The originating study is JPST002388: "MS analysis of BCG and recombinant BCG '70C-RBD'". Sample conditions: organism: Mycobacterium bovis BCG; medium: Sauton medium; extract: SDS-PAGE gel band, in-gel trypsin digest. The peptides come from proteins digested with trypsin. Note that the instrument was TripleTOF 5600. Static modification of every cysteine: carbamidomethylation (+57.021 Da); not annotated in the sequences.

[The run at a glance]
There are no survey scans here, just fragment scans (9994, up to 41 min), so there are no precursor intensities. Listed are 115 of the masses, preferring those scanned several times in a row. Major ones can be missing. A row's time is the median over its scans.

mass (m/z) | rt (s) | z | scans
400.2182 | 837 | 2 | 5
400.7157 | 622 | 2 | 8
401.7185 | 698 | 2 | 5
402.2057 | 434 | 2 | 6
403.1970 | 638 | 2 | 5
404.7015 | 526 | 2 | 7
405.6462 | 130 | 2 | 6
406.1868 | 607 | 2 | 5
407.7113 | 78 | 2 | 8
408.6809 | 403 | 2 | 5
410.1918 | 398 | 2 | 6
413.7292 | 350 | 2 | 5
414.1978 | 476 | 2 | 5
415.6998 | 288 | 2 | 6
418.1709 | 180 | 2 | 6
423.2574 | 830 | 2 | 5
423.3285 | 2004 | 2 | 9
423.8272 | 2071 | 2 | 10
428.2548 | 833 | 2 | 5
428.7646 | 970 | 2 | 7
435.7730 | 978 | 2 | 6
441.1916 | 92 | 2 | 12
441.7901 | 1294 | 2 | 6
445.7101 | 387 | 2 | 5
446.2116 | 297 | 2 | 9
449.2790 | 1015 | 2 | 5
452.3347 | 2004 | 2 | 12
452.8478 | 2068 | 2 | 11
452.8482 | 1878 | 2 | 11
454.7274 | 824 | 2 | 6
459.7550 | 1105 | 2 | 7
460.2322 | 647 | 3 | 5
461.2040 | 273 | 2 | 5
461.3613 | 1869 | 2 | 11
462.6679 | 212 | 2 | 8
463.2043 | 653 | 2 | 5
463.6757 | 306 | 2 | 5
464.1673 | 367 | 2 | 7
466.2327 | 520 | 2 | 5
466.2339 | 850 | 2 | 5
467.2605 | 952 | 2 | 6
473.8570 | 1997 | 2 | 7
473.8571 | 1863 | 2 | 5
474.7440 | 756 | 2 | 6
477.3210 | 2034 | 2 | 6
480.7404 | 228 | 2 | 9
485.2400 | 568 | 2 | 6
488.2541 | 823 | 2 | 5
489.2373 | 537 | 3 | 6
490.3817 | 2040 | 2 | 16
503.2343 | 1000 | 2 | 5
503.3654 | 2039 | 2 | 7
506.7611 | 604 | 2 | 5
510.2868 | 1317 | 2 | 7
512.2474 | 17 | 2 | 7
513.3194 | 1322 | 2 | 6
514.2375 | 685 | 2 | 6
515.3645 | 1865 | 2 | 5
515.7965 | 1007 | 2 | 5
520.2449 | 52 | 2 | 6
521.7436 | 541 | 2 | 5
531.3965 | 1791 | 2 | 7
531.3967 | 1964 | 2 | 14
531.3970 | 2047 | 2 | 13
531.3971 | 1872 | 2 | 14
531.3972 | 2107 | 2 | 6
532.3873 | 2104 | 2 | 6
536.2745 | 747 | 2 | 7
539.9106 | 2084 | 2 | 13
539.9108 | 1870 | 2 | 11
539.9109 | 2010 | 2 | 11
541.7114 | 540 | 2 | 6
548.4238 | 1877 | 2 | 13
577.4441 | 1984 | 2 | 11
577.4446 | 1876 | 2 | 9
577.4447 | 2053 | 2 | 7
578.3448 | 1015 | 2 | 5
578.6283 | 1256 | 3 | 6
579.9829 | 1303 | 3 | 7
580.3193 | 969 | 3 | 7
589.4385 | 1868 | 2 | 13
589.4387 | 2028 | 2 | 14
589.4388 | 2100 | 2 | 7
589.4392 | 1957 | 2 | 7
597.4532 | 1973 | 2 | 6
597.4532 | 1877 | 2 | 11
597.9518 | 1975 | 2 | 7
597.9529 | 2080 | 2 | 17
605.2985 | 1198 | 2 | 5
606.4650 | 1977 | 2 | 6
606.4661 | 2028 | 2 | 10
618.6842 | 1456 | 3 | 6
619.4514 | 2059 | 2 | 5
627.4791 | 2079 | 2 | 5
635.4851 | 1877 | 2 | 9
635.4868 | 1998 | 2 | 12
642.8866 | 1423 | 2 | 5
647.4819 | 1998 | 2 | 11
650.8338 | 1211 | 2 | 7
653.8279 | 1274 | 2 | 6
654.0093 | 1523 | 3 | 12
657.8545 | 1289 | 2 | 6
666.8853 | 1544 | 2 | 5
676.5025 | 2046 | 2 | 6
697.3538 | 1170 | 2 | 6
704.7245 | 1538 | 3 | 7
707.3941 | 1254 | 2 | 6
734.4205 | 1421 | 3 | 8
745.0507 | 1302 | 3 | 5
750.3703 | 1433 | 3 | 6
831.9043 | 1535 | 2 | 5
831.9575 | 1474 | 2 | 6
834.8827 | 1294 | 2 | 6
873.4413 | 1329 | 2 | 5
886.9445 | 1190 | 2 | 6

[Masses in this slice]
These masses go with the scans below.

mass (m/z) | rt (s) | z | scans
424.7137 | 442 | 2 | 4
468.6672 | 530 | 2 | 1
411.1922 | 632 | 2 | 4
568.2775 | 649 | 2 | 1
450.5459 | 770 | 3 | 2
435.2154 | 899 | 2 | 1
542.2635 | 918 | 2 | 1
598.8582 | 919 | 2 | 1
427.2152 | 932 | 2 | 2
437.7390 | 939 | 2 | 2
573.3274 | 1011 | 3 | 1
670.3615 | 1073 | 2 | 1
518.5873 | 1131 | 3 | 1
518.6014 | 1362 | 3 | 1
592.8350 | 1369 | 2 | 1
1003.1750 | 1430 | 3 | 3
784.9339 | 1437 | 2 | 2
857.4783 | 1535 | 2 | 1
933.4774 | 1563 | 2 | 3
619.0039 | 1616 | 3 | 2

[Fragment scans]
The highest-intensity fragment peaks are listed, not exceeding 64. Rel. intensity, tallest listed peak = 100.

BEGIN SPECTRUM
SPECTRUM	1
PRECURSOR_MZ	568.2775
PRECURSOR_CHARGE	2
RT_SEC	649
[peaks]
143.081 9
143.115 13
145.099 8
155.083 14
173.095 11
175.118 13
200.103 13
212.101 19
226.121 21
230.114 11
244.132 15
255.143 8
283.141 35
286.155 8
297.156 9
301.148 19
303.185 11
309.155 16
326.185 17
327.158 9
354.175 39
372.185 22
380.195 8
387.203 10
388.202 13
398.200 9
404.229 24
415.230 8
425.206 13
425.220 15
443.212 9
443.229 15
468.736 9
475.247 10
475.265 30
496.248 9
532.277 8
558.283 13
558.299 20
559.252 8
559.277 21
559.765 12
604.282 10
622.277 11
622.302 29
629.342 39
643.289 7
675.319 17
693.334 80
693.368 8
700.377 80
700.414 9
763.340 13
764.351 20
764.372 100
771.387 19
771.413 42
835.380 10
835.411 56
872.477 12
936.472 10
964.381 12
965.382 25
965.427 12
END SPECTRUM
Ions assigned: AA internal (143.081) | AT-28 internal (145.099) | AT-18 internal (155.083) | AT internal (173.095) | y1 (175.118) | b3 (200.103) | TQ-18 internal (212.101) | ATA-18 internal (226.121) | TQ internal (230.114) | ATA internal (244.132) | b4-18 (283.141) | y2-17 (286.155) | b4 (301.148) | y2 (303.185) | b5-18 (354.175) | b5 (372.185) | y3-17 (387.203) | y3 (404.229) | a6 (415.230) | b6-18 (425.220) | b6 (443.229) | y9(2+) (468.736) | y4 (475.265) | b7-18 (496.248) | y5-64 (558.299) | parent-18(2+) (559.277) | parent-17(2+) (559.765) | y5-18 (604.282) | y5 (622.302) | y6-64 (629.342) | b8-18 (643.289) | y6-18 (675.319) | y6 (693.334) | y7-64 (700.377) | y7 (764.372) | y8-64 (771.413) | y8 (835.411) | y9 (936.472)
First choice: AGATAAAM[+15.9949]ATQR - very high, 99%

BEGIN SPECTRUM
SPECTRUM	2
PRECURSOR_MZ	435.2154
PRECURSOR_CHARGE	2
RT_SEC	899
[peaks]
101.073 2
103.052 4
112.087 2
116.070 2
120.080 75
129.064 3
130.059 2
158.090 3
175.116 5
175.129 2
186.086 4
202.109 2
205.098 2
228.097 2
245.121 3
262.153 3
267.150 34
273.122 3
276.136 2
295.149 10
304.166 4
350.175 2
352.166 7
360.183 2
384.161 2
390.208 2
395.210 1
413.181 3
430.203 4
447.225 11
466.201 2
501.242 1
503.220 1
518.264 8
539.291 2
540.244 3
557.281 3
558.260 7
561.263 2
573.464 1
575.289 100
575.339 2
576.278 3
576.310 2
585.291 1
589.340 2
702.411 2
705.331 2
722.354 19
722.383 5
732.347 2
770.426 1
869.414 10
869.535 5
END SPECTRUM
Ions assigned: immonium Q (101.073) | immonium R-17 (112.087) | immonium F (120.080) | GA internal (129.064) | y1-17 (158.090) | y1 (175.116) | GQ internal (186.086) | FG internal (205.098) | y2-17 (245.121) | y2 (262.153) | a2 (267.150) | GQS internal (273.122) | FGA internal (276.136) | b2 (295.149) | b3 (352.166) | y3 (390.208) | y4-17 (430.203) | y4 (447.225) | y5-17 (501.242) | y5 (518.264) | y6-18 (557.281) | y6-17 (558.260) | y6 (575.289) | y7-17 (705.331) | y7 (722.354) | parent (869.414)
First choice: FFGAGQSR - very high, 99%

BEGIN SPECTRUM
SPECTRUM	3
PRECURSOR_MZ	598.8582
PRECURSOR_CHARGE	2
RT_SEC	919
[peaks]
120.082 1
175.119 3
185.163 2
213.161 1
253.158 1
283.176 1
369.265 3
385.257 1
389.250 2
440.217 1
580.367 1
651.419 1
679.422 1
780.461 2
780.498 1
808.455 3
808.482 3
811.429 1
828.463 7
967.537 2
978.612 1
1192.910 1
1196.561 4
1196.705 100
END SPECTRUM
Ions assigned: y1 (175.119) | a2 (185.163) | b2 (213.161) | b5-18(2+) (253.158) | b3 (369.265) | y3 (389.250) | b6 (580.367) | b7 (679.422) | b8 (808.455) | y8-17 (811.429) | y8 (828.463) | y9-17 (967.537) | parent (1196.705)
First choice: VLRPGGVELTR - very high, 99%

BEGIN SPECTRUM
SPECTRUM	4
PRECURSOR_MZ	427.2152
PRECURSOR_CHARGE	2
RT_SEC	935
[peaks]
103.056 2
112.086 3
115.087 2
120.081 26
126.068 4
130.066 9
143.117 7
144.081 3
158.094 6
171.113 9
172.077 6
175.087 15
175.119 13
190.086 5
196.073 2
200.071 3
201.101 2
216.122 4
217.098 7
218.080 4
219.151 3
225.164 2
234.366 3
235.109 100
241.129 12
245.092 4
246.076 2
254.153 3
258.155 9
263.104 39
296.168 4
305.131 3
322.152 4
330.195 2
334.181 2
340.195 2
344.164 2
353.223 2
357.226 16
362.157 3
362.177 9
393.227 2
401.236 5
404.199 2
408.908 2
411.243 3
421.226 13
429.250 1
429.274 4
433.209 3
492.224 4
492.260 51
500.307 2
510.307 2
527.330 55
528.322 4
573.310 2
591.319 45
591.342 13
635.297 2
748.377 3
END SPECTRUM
Ions assigned: immonium R-17 (112.086) | immonium F (120.081) | VA-28 internal (143.117) | y1-17 (158.094) | VA internal (171.113) | y1 (175.119) | a2 (235.109) | b2-18 (245.092) | y2-64 (258.155) | b2 (263.104) | y5(2+) (296.168) | y2-17 (305.131) | y2 (322.152) | a3 (334.181) | b3-18 (344.164) | y3-64 (357.226) | b3 (362.177) | y3-17 (404.199) | y3 (421.226) | b4 (433.209) | y4 (492.260) | y5-64 (527.330) | y5 (591.319)
First choice: DFVAVM[+15.9949]R - very high, 99%

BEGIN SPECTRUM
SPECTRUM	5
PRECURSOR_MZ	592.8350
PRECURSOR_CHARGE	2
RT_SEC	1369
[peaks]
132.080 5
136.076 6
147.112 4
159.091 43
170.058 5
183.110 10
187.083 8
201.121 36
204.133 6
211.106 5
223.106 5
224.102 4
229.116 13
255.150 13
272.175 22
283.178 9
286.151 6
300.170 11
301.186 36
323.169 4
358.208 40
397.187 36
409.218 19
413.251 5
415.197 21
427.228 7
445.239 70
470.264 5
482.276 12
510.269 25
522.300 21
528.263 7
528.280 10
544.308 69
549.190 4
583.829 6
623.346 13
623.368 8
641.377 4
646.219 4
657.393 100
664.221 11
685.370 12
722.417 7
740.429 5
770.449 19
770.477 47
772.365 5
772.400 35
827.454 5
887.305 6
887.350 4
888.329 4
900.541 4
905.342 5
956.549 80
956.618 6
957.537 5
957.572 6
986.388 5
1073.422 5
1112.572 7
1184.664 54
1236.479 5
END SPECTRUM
Ions assigned: y1 (147.112) | immonium W (159.091) | a2 (201.121) | y2 (204.133) | b2-18 (211.106) | b2 (229.116) | WL-28 internal (272.175) | y3-18 (283.178) | VW internal (286.151) | WL internal (300.170) | y3 (301.186) | y4 (358.208) | b3-18 (397.187) | WLL internal (413.251) | b3 (415.197) | y5-18 (427.228) | y5 (445.239) | y9-17(2+) (470.264) | b4-18 (510.269) | b4 (528.280) | y6 (544.308) | parent-18(2+) (583.829) | b5-18 (623.346) | y7 (657.393) | b6-18 (722.417) | b6 (740.429) | y8 (770.477) | b7 (827.454) | y9 (956.549) | y9 13C (957.537) | parent (1184.664)
First choice: EVWLLVSGPGK - very high, 99%

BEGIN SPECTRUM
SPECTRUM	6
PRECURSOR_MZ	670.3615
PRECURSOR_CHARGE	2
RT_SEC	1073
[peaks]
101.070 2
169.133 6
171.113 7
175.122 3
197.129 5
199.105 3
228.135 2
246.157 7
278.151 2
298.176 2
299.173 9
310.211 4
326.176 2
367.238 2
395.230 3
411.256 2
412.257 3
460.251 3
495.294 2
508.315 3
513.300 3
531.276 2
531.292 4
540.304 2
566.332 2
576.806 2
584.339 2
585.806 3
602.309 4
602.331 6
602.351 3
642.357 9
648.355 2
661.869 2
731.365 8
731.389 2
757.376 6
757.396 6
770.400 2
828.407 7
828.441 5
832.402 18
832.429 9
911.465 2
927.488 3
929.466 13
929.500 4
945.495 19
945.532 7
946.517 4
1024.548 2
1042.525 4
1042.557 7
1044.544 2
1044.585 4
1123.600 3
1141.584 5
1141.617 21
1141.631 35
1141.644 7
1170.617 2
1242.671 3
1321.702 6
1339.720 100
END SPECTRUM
Ions assigned: a2 (171.113) | y1 (175.122) | b2 (199.105) | b3-18 (278.151) | TPV internal (298.176) | PVL internal (310.211) | a4 (367.238) | b4 (395.230) | TPVL internal (411.256) | y4 (460.251) | b5 (508.315) | y5 (531.292) | PVLTE internal (540.304) | y6 (602.331) | parent-17(2+) (661.869) | y7 (731.365) | y8 (832.429) | y9-18 (927.488) | y9 (945.495) | y10 (1044.585) | y11-18 (1123.600) | y11 (1141.617) | y12 (1242.671) | parent (1339.720)
First choice: PTPVLTEAAAVDR - very high, 99%

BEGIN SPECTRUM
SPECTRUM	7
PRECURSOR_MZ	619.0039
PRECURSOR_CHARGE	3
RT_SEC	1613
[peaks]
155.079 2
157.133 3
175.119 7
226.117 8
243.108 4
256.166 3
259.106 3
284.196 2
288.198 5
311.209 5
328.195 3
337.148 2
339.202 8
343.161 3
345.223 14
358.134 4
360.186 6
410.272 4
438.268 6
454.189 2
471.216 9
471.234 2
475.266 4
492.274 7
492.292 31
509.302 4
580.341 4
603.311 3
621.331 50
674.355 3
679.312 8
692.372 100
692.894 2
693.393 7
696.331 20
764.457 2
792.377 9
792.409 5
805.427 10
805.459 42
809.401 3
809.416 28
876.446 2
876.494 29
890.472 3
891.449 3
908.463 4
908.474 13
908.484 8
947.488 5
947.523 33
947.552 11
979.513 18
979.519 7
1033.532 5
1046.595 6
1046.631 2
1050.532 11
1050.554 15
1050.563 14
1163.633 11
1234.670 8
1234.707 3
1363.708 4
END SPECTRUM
Ions assigned: PG internal (155.079) | y1 (175.119) | QP internal (226.117) | NQ internal (243.108) | AAL internal (256.166) | ALV internal (284.196) | y2 (288.198) | y3-17 (328.195) | PGAL internal (339.202) | b3 (343.161) | y3 (345.223) | DNQ internal (358.134) | PGALV internal (438.268) | b4-17 (454.189) | b4 (471.216) | y4-17 (475.266) | y4 (492.292) | PGALVA internal (509.302) | y11(2+) (580.341) | y5-18 (603.311) | y5 (621.331) | y6-18 (674.355) | b7-17 (679.312) | y6 (692.372) | y14(2+) (692.894) | b7 (696.331) | b8-17 (792.377) | y16-17(2+) (805.427) | y7 (805.459) | b8 (809.416) | y8 (876.494) | b9-18 (890.472) | b9-17 (891.449) | b9 (908.484) | y9 (947.523) | b10 (979.519) | b11-17 (1033.532) | y10 (1046.595) | b11 (1050.554) | b12 (1163.633) | b13 (1234.670) | b14 (1363.708)
First choice: IDNQPGALVAALAEFGIR - very high, 99%

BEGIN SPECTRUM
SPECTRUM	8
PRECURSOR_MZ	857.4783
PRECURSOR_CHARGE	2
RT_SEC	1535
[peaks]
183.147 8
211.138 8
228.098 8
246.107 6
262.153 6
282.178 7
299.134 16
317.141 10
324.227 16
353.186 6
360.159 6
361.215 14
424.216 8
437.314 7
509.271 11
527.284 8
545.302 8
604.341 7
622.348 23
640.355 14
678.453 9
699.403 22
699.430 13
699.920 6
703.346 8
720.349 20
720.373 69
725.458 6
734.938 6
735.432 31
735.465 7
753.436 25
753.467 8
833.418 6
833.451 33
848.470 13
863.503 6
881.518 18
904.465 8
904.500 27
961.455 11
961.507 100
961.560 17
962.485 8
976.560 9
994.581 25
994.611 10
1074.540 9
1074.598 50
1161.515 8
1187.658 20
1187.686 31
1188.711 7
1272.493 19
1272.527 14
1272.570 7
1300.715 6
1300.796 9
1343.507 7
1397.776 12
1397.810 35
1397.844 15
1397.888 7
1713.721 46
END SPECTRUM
Ions assigned: b3-18 (228.098) | b3 (246.107) | y2 (262.153) | API internal (282.178) | b4-18 (299.134) | b4 (317.141) | PIL internal (324.227) | PFD internal (360.159) | y3 (361.215) | PILL internal (437.314) | b6-18 (509.271) | b6 (527.284) | b7-18 (622.348) | b7 (640.355) | y13(2+) (699.403) | y6-17 (703.346) | y6 (720.373) | a8 (725.458) | y14(2+) (734.938) | b8-18 (735.432) | b8 (753.436) | y7 (833.451) | parent-18(2+) (848.470) | b10-18 (863.503) | b10 (881.518) | y8 (904.500) | y9 (961.507) | b11-18 (976.560) | b11 (994.581) | y10 (1074.598) | y11 (1187.686) | y12 (1300.796) | y13 (1397.810)
First choice: SGTAPILLGALPFDVSR - very high, 99%

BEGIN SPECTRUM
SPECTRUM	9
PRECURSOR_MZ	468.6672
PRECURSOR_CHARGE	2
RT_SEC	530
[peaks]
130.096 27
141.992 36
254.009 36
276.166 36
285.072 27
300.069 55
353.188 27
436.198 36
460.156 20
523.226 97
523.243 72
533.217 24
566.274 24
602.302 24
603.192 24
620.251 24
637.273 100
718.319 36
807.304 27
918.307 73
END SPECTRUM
Ions assigned: nothing assigned
First choice: unassigned

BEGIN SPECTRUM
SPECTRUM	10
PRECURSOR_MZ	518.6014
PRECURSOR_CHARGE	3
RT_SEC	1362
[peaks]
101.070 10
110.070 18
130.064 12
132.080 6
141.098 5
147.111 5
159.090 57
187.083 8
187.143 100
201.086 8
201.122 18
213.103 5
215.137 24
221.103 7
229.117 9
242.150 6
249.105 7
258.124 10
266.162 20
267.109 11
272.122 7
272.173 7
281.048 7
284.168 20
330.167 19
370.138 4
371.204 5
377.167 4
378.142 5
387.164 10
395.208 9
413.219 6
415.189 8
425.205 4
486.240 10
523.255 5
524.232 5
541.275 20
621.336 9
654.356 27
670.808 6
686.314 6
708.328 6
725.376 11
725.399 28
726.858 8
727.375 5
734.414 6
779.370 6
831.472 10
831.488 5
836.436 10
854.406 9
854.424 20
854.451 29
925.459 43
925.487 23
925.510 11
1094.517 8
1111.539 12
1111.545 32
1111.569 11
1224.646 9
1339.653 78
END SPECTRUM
Ions assigned: immonium Q (101.070) | immonium H (110.070) | y1 (147.111) | immonium W (159.090) | a2 (187.143) | AE internal (201.086) | LD-28 internal (201.122) | b2 (215.137) | LD internal (229.117) | LQ internal (242.150) | WA internal (258.124) | y2-18 (266.162) | EH internal (267.109) | AEA internal (272.122) | y2 (284.168) | b3 (330.167) | LWA internal (371.204) | WAE internal (387.164) | y3-18 (395.208) | y3 (413.219) | DLW internal (415.189) | DLWA internal (486.240) | y4-18 (523.255) | y4-17 (524.232) | y4 (541.275) | y5 (654.356) | y6 (725.399) | y12(2+) (726.858) | y7-18 (836.436) | y7 (854.424) | y8 (925.487) | y9-17 (1094.517) | y9 (1111.545) | y10 (1224.646) | y11 (1339.653)
First choice: TLDLWAEALQEHK - very high, 99%

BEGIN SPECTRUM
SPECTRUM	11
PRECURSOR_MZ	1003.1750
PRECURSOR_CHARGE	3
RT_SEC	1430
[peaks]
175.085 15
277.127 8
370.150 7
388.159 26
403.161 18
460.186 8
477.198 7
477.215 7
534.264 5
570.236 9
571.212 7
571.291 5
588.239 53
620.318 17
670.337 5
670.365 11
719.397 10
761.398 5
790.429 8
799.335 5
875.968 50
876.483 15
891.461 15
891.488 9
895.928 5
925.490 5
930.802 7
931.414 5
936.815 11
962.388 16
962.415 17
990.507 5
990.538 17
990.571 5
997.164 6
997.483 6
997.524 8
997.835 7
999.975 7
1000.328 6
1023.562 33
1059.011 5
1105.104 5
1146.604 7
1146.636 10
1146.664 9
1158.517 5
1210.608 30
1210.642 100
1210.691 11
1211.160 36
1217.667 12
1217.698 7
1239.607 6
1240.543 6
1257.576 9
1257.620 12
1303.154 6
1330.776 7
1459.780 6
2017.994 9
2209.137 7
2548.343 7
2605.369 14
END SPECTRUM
Ions assigned: W[+15.9949]GQ internal (388.159) | b3 (403.161) | b4 (460.186) | PGHEI internal (534.264) | b5-18 (570.236) | b5-17 (571.212) | PNYPV internal (571.291) | b5 (588.239) | y6 (620.318) | y7 (719.397) | y8 (790.429) | b7 (799.335) | y18(2+) (875.968) | y18(2+) 13C (876.483) | y9 (891.488) | b16(2+) (895.928) | y19(2+) (925.490) | b17(2+) (931.414) | b8 (962.388) | y10 (990.538) | parent-18(3+) (997.164) | parent-17(3+) (997.483) | y21(2+) (1023.562) | b20(2+) (1059.011) | y22(2+) (1105.104) | y12 (1146.636) | b10 (1158.517) | y24(2+) (1210.642) | y24(2+) 13C (1211.160) | y13 (1217.667) | b11-18 (1239.607) | b11-17 (1240.543) | b11 (1257.576) | b25-18(2+) (1257.620) | y26(2+) (1303.154) | y14 (1330.776) | y15 (1459.780) | b19 (2017.994) | y22 (2209.137) | y25 (2548.343) | y26 (2605.369)
First choice: AEW[+15.9949]GQPNYPVVPGHEIAGVVTAVGSEVTK - moderate, 70%

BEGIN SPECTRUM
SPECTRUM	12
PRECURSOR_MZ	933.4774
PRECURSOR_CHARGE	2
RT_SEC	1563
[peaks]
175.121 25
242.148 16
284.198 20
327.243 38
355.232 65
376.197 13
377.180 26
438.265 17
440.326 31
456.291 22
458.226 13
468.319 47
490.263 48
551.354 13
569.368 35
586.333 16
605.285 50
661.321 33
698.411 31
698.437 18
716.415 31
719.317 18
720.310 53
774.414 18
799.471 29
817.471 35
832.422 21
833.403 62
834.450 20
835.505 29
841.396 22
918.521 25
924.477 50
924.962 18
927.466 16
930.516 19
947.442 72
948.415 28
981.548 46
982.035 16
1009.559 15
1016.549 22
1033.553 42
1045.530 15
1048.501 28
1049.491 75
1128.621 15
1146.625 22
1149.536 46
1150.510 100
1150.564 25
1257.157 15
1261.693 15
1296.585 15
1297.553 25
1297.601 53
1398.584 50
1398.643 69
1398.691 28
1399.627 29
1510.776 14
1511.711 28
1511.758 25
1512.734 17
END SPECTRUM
Ions assigned: y1 (175.121) | b3 (242.148) | LGL internal (284.198) | a4 (327.243) | b4 (355.232) | y3 (377.180) | a5 (440.326) | b5 (468.319) | y4 (490.263) | b6-18 (551.354) | b6 (569.368) | y5 (605.285) | b7-18 (698.411) | b7 (716.415) | y6 (720.310) | b8-18 (799.471) | b8 (817.471) | y15-18(2+) (832.422) | y7 (833.403) | y15(2+) (841.396) | b9 (918.521) | parent-18(2+) (924.477) | parent-17(2+) (924.962) | y8 (948.415) | b10 (1033.553) | y9 (1049.491) | b11-18 (1128.621) | b11 (1146.625) | y10 (1150.510) | b12 (1261.693) | y11 (1297.601) | y12 (1398.643) | y12 13C (1399.627) | y13 (1511.711) | y13 13C (1512.734)
First choice: ALGLLTFTTDLN[+0.9840]DLSDR - very high, 99%

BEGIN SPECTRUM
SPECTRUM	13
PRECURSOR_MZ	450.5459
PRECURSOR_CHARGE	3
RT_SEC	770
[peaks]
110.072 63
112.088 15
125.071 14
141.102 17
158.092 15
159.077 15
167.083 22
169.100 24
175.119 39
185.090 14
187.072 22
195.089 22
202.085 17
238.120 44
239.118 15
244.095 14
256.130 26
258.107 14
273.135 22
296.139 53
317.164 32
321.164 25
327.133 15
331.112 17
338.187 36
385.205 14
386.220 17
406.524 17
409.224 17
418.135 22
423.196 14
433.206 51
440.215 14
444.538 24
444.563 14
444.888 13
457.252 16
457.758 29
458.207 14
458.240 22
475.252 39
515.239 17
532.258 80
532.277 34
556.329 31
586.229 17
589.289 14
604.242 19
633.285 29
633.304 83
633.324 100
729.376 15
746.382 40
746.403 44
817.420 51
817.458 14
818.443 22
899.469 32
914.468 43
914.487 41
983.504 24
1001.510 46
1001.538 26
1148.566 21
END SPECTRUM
Ions assigned: immonium H (110.072) | immonium R-17 (112.088) | PA-28 internal (141.102) | y1-17 (158.092) | TG internal (159.077) | SP-18 internal (167.083) | PA internal (169.100) | y1 (175.119) | SP internal (185.090) | GH internal (195.089) | b3 (202.085) | y3(2+) (238.120) | SPA internal (256.130) | TGH internal (296.139) | y5(2+) (317.164) | y2-17 (321.164) | b4-18 (331.112) | y2 (338.187) | y7(2+) (409.224) | b5-18 (418.135) | parent-18(3+) (444.538) | parent-17(3+) (444.888) | y8(2+) (457.758) | y3-17 (458.207) | y3 (475.252) | y4-17 (515.239) | y4 (532.258) | b7-18 (586.229) | b7 (604.242) | y5 (633.304) | y6-17 (729.376) | y6 (746.403) | y7 (817.420) | y8 (914.487) | y9-18 (983.504) | y9 (1001.510) | y10 (1148.566)
First choice: GGSM[+15.9949]SPAITGHYR - very high, 99%

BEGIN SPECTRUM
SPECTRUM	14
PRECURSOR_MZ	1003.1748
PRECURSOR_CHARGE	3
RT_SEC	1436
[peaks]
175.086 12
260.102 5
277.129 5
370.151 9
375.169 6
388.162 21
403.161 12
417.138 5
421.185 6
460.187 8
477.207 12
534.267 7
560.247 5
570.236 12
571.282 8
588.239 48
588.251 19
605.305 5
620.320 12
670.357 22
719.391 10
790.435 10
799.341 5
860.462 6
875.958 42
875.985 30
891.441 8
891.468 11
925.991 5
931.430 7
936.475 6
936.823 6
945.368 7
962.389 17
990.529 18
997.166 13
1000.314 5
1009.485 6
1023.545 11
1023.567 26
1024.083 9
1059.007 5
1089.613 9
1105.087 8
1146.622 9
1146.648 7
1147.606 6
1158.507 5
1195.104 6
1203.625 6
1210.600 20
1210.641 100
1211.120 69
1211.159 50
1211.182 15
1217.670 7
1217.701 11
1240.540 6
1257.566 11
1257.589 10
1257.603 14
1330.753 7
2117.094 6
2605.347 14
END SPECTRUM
Ions assigned: W[+15.9949]G internal (260.102) | a3 (375.169) | W[+15.9949]GQ internal (388.162) | b3 (403.161) | PGHE internal (421.185) | b4 (460.187) | PGHEI internal (534.267) | a5 (560.247) | b5-18 (570.236) | PNYPV internal (571.282) | b5 (588.239) | PGHEIA internal (605.305) | y6 (620.320) | PNYPVV internal (670.357) | y7 (719.391) | y8 (790.435) | b7 (799.341) | y18(2+) (875.958) | y9 (891.468) | b17(2+) (931.430) | y27(3+) (936.475) | y27(3+) 13C (936.823) | b8-17 (945.368) | b8 (962.389) | y10 (990.529) | parent-18(3+) (997.166) | b19(2+) (1009.485) | y21(2+) (1023.567) | y21(2+) 13C (1024.083) | b20(2+) (1059.007) | y11 (1089.613) | y22(2+) (1105.087) | y12 (1146.648) | b10 (1158.507) | y24(2+) (1210.641) | y24(2+) 13C (1211.159) | y13 (1217.670) | b11-17 (1240.540) | b11 (1257.589) | b25-18(2+) (1257.603) | y14 (1330.753) | b20 (2117.094) | y26 (2605.347)
First choice: AEW[+15.9949]GQPNYPVVPGHEIAGVVTAVGSEVTK - moderate, 70%

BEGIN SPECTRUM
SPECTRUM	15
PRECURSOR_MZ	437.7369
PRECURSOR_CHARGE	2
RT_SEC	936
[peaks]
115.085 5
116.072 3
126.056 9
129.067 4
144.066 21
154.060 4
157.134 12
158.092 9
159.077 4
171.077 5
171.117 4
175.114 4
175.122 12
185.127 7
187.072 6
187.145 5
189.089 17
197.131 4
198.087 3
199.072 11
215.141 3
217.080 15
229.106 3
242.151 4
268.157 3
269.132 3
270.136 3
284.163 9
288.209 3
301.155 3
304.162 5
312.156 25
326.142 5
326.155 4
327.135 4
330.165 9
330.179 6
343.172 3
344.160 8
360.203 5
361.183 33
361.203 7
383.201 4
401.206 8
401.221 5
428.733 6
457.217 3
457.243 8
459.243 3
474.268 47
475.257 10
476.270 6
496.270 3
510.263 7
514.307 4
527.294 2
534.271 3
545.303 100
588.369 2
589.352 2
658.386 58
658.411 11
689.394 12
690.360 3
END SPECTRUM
Ions assigned: LA-28 internal (157.134) | y1-17 (158.092) | GE-28 internal (159.077) | y1 (175.122) | LA internal (185.127) | GE internal (187.072) | TL-28 internal (187.145) | a2 (189.089) | TL-18 internal (197.131) | b2-18 (199.072) | TL internal (215.141) | b2 (217.080) | ALG internal (242.151) | y2 (304.162) | b3-18 (312.156) | b3 (330.165) | y3-18 (343.172) | y3-17 (344.160) | y3 (361.183) | b4-18 (383.201) | b4 (401.206) | parent-18(2+) (428.733) | y4-17 (457.243) | y4 (474.268) | b5-18 (496.270) | y5-18 (527.294) | y5 (545.303) | y6 (658.386)
First choice: DTLALGER - high, 90%

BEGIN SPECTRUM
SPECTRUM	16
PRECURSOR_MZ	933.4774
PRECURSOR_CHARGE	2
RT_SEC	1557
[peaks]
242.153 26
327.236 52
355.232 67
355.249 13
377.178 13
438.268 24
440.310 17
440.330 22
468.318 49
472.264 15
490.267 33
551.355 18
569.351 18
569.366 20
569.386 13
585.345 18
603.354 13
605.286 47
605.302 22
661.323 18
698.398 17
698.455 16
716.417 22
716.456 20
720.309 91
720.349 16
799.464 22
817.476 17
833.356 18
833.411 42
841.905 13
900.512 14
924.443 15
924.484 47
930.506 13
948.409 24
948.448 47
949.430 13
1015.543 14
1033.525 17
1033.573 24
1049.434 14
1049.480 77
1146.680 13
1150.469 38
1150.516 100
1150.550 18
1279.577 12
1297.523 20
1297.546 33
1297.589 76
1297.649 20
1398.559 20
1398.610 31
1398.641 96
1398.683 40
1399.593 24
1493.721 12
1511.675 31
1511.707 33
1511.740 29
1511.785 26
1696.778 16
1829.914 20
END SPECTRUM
The same precursor as scan 12 and at about the same time. Recurring here: that scan's y6, y7, y8, y9, y10, y11, y12 and y13.
Ions assigned: b3 (242.153) | a4 (327.236) | b4 (355.232) | y3 (377.178) | a5 (440.330) | b5 (468.318) | y4-18 (472.264) | y4 (490.267) | b6-18 (551.355) | b6 (569.366) | y5 (605.286) | b7-18 (698.398) | b7 (716.417) | y6 (720.309) | b8-18 (799.464) | b8 (817.476) | y7 (833.411) | b9-18 (900.512) | parent-18(2+) (924.484) | y8 (948.409) | b10-18 (1015.543) | b10 (1033.573) | y9 (1049.480) | b11 (1146.680) | y10 (1150.516) | y11-18 (1279.577) | y11 (1297.589) | y12 (1398.641) | y13-18 (1493.721) | y13 (1511.707)
First choice: ALGLLTFTTDLN[+0.9840]DLSDR - very high, 99%

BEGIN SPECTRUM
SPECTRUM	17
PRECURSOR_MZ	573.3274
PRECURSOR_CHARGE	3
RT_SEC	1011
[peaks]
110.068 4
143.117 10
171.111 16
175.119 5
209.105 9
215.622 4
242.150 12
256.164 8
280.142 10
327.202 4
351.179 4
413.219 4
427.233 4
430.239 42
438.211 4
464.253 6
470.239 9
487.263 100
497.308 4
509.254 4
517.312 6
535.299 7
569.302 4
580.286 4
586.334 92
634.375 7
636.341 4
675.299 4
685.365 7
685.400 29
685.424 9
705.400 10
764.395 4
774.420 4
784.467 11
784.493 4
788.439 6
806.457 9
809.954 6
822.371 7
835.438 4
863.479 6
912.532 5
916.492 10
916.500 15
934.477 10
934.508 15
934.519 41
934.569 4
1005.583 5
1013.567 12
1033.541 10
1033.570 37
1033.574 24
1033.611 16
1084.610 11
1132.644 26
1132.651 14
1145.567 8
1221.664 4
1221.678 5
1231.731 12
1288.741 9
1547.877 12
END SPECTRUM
Ions assigned: a2 (143.117) | b2 (171.111) | y1 (175.119) | AH internal (209.105) | y4(2+) (215.622) | b3 (242.150) | AAL internal (256.164) | AAH internal (280.142) | QVV internal (327.202) | AAHA internal (351.179) | y4-17 (413.219) | y4 (430.239) | HATQ internal (438.211) | y5-17 (470.239) | y5 (487.263) | b6 (497.308) | y6-17 (569.302) | y6 (586.334) | b7 (634.375) | y7 (685.400) | b8 (705.400) | y16(2+) (774.420) | y8 (784.467) | b9-18 (788.439) | b9 (806.457) | y17(2+) (809.954) | y9 (912.532) | b10-18 (916.500) | b10 (934.508) | a11 (1005.583) | y10 (1013.567) | b11 (1033.574) | y11 (1084.610) | b12 (1132.644) | y12 (1221.664) | b13 (1231.731) | b14 (1288.741) | y16 (1547.877)
First choice: VAALAAHATQVVVGPTGR - very high, 99%

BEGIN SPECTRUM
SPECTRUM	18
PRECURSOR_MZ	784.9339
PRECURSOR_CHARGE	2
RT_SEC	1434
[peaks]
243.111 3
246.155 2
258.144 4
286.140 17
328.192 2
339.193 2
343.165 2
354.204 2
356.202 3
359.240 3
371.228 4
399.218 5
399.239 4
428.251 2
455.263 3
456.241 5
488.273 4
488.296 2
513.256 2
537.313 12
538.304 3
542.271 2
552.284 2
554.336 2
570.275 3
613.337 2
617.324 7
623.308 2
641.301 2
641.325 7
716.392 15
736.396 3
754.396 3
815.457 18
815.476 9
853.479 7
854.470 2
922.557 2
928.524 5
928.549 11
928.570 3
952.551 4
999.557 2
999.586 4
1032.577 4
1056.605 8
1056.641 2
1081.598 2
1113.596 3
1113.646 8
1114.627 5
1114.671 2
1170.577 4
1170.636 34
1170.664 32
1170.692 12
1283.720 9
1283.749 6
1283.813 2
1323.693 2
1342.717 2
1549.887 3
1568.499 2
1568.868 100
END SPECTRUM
Ions assigned: GGGA internal (243.111) | y2 (246.155) | a3 (258.144) | b3 (286.140) | y3 (359.240) | a4 (371.228) | b4 (399.218) | a5 (428.251) | b5 (456.241) | y4 (488.273) | b6 (513.256) | b7-18 (552.284) | b7 (570.275) | a8 (613.337) | y5 (617.324) | b8-18 (623.308) | b8 (641.325) | y6 (716.392) | b9-18 (736.396) | b9 (754.396) | y7 (815.457) | b10 (853.479) | b10 13C (854.470) | y8 (928.549) | b11 (952.551) | y9 (999.586) | y10 (1056.605) | b12 (1081.598) | y11 (1113.646) | y12 (1170.636) | y13 (1283.720) | b14 (1323.693) | parent (1568.868)
First choice: ADVIGGGAIVVEELAR - very high, 99%

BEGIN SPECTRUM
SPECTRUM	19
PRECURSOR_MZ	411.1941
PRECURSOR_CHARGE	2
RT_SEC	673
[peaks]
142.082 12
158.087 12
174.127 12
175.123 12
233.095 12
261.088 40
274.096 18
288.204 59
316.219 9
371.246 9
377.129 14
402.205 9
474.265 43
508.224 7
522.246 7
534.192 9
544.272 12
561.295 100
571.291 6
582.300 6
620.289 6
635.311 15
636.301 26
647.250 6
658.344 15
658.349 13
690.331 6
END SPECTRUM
Ions assigned: y1-17 (158.087) | a2 (233.095) | b2 (261.088) | y4 (474.265) | y5-17 (544.272) | y5 (561.295)
First choice: [+42.0106]-MSSIADR - moderate, 75%

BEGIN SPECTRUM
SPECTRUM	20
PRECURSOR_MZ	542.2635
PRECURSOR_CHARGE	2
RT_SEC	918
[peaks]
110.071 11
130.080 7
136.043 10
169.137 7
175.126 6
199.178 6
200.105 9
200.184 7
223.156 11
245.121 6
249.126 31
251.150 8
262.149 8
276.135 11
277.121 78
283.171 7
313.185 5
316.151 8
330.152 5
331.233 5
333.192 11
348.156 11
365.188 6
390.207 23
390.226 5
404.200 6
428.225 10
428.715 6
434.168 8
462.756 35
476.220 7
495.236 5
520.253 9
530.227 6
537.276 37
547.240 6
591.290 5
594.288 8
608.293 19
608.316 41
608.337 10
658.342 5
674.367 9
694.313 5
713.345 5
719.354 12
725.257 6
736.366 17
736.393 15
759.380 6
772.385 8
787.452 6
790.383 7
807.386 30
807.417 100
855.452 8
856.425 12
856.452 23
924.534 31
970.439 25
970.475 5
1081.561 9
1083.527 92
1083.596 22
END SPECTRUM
Ions assigned: y1 (175.126) | AQ internal (200.105) | y2-17 (245.121) | a2 (249.126) | y2 (262.149) | AFG internal (276.135) | b2 (277.121) | y3-17 (316.151) | b3-18 (330.152) | y3 (333.192) | b3 (348.156) | y4 (390.207) | y8(2+) (404.200) | M[+31.9898]AQA internal (434.168) | b4 (476.220) | y5-17 (520.253) | b5-17 (530.227) | y5 (537.276) | b5 (547.240) | y6-17 (591.290) | y6 (608.316) | b6 (694.313) | y7-17 (719.354) | y7 (736.366) | y8-17 (790.383) | y8 (807.417) | y9 (970.439) | parent (1083.527)
First choice: LM[+31.9898]AQAFGASR - high, 90%

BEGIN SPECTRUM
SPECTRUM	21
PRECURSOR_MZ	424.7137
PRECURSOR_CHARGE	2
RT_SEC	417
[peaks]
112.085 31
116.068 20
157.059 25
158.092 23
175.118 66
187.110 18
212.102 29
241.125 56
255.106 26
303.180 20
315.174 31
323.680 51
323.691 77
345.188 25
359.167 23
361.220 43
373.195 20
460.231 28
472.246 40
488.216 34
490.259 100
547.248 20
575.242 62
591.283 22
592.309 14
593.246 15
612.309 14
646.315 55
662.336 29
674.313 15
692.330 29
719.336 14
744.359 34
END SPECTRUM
Ions assigned: immonium R-17 (112.085) | y1-17 (158.092) | y1 (175.118) | SV internal (187.110) | y5-17(2+) (315.174) | y5(2+) (323.680) | b3 (359.167) | y3 (361.220) | y4-18 (472.246) | b4 (488.216) | y4 (490.259) | a5 (547.248) | b5 (575.242) | a6 (646.315) | b6 (674.313) | y6-17 (744.359)
First choice: SDRESVR - very high, 99%

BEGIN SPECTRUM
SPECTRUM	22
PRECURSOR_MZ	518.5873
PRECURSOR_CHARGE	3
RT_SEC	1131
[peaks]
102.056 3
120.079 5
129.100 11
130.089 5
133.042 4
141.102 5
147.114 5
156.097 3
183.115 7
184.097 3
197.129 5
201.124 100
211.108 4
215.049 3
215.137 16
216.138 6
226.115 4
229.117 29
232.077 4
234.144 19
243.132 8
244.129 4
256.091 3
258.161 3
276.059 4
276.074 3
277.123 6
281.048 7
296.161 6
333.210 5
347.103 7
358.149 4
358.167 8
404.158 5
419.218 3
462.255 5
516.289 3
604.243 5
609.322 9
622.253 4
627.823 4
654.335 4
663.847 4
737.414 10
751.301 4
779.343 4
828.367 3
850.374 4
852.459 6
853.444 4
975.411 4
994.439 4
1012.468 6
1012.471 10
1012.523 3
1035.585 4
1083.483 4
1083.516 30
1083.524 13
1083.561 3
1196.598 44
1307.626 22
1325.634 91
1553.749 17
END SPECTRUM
Ions assigned: immonium E (102.056) | immonium F (120.079) | y1-18 (129.100) | immonium C(cam) (133.042) | y1 (147.114) | a2 (201.124) | b2-18 (211.108) | LE-28 internal (215.137) | LE-28 internal 13C (216.138) | b2 (229.117) | AC internal (232.077) | y2 (234.144) | LE internal (243.132) | DK internal (244.129) | CD internal (276.059) | y5-18(2+) (296.161) | y3 (333.210) | ACD internal (347.103) | CDK internal (404.158) | y4 (462.255) | y5 (609.322) | y6 (737.414) | y8 (1012.471) | y9 (1083.516) | y10 (1196.598) | y11-18 (1307.626) | y11 (1325.634) | parent (1553.749)
First choice: DLELACDKFEVSK - very high, 99%

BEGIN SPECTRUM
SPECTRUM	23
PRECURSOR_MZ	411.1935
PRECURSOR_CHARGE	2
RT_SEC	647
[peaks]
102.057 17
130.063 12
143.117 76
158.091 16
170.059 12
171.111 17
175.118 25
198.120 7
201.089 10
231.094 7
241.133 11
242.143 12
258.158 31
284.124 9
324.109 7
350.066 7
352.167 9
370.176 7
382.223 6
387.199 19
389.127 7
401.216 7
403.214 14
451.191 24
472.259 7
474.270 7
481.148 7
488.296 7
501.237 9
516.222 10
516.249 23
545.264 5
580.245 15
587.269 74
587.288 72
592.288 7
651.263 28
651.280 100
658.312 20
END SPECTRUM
Ions assigned: nothing assigned
First choice: none found

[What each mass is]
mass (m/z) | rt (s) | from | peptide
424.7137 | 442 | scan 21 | SDRESVR
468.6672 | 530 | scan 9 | unknown
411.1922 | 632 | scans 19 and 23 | [+42.0106]-MSSIADR (uncertain)
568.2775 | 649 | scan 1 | AGATAAAM[+15.9949]ATQR
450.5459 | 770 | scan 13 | GGSM[+15.9949]SPAITGHYR
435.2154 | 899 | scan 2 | FFGAGQSR
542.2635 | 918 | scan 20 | LM[+31.9898]AQAFGASR
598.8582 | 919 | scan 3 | VLRPGGVELTR
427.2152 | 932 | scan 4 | DFVAVM[+15.9949]R
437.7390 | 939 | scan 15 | DTLALGER
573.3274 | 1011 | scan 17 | VAALAAHATQVVVGPTGR
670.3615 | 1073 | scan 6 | PTPVLTEAAAVDR
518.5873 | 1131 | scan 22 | DLELACDKFEVSK
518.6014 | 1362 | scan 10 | TLDLWAEALQEHK
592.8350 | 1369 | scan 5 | EVWLLVSGPGK
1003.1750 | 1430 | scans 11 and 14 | AEW[+15.9949]GQPNYPVVPGHEIAGVVTAVGSEVTK (uncertain)
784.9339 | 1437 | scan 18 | ADVIGGGAIVVEELAR
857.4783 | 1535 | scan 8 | SGTAPILLGALPFDVSR
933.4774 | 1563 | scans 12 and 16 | ALGLLTFTTDLN[+0.9840]DLSDR
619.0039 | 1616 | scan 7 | IDNQPGALVAALAEFGIR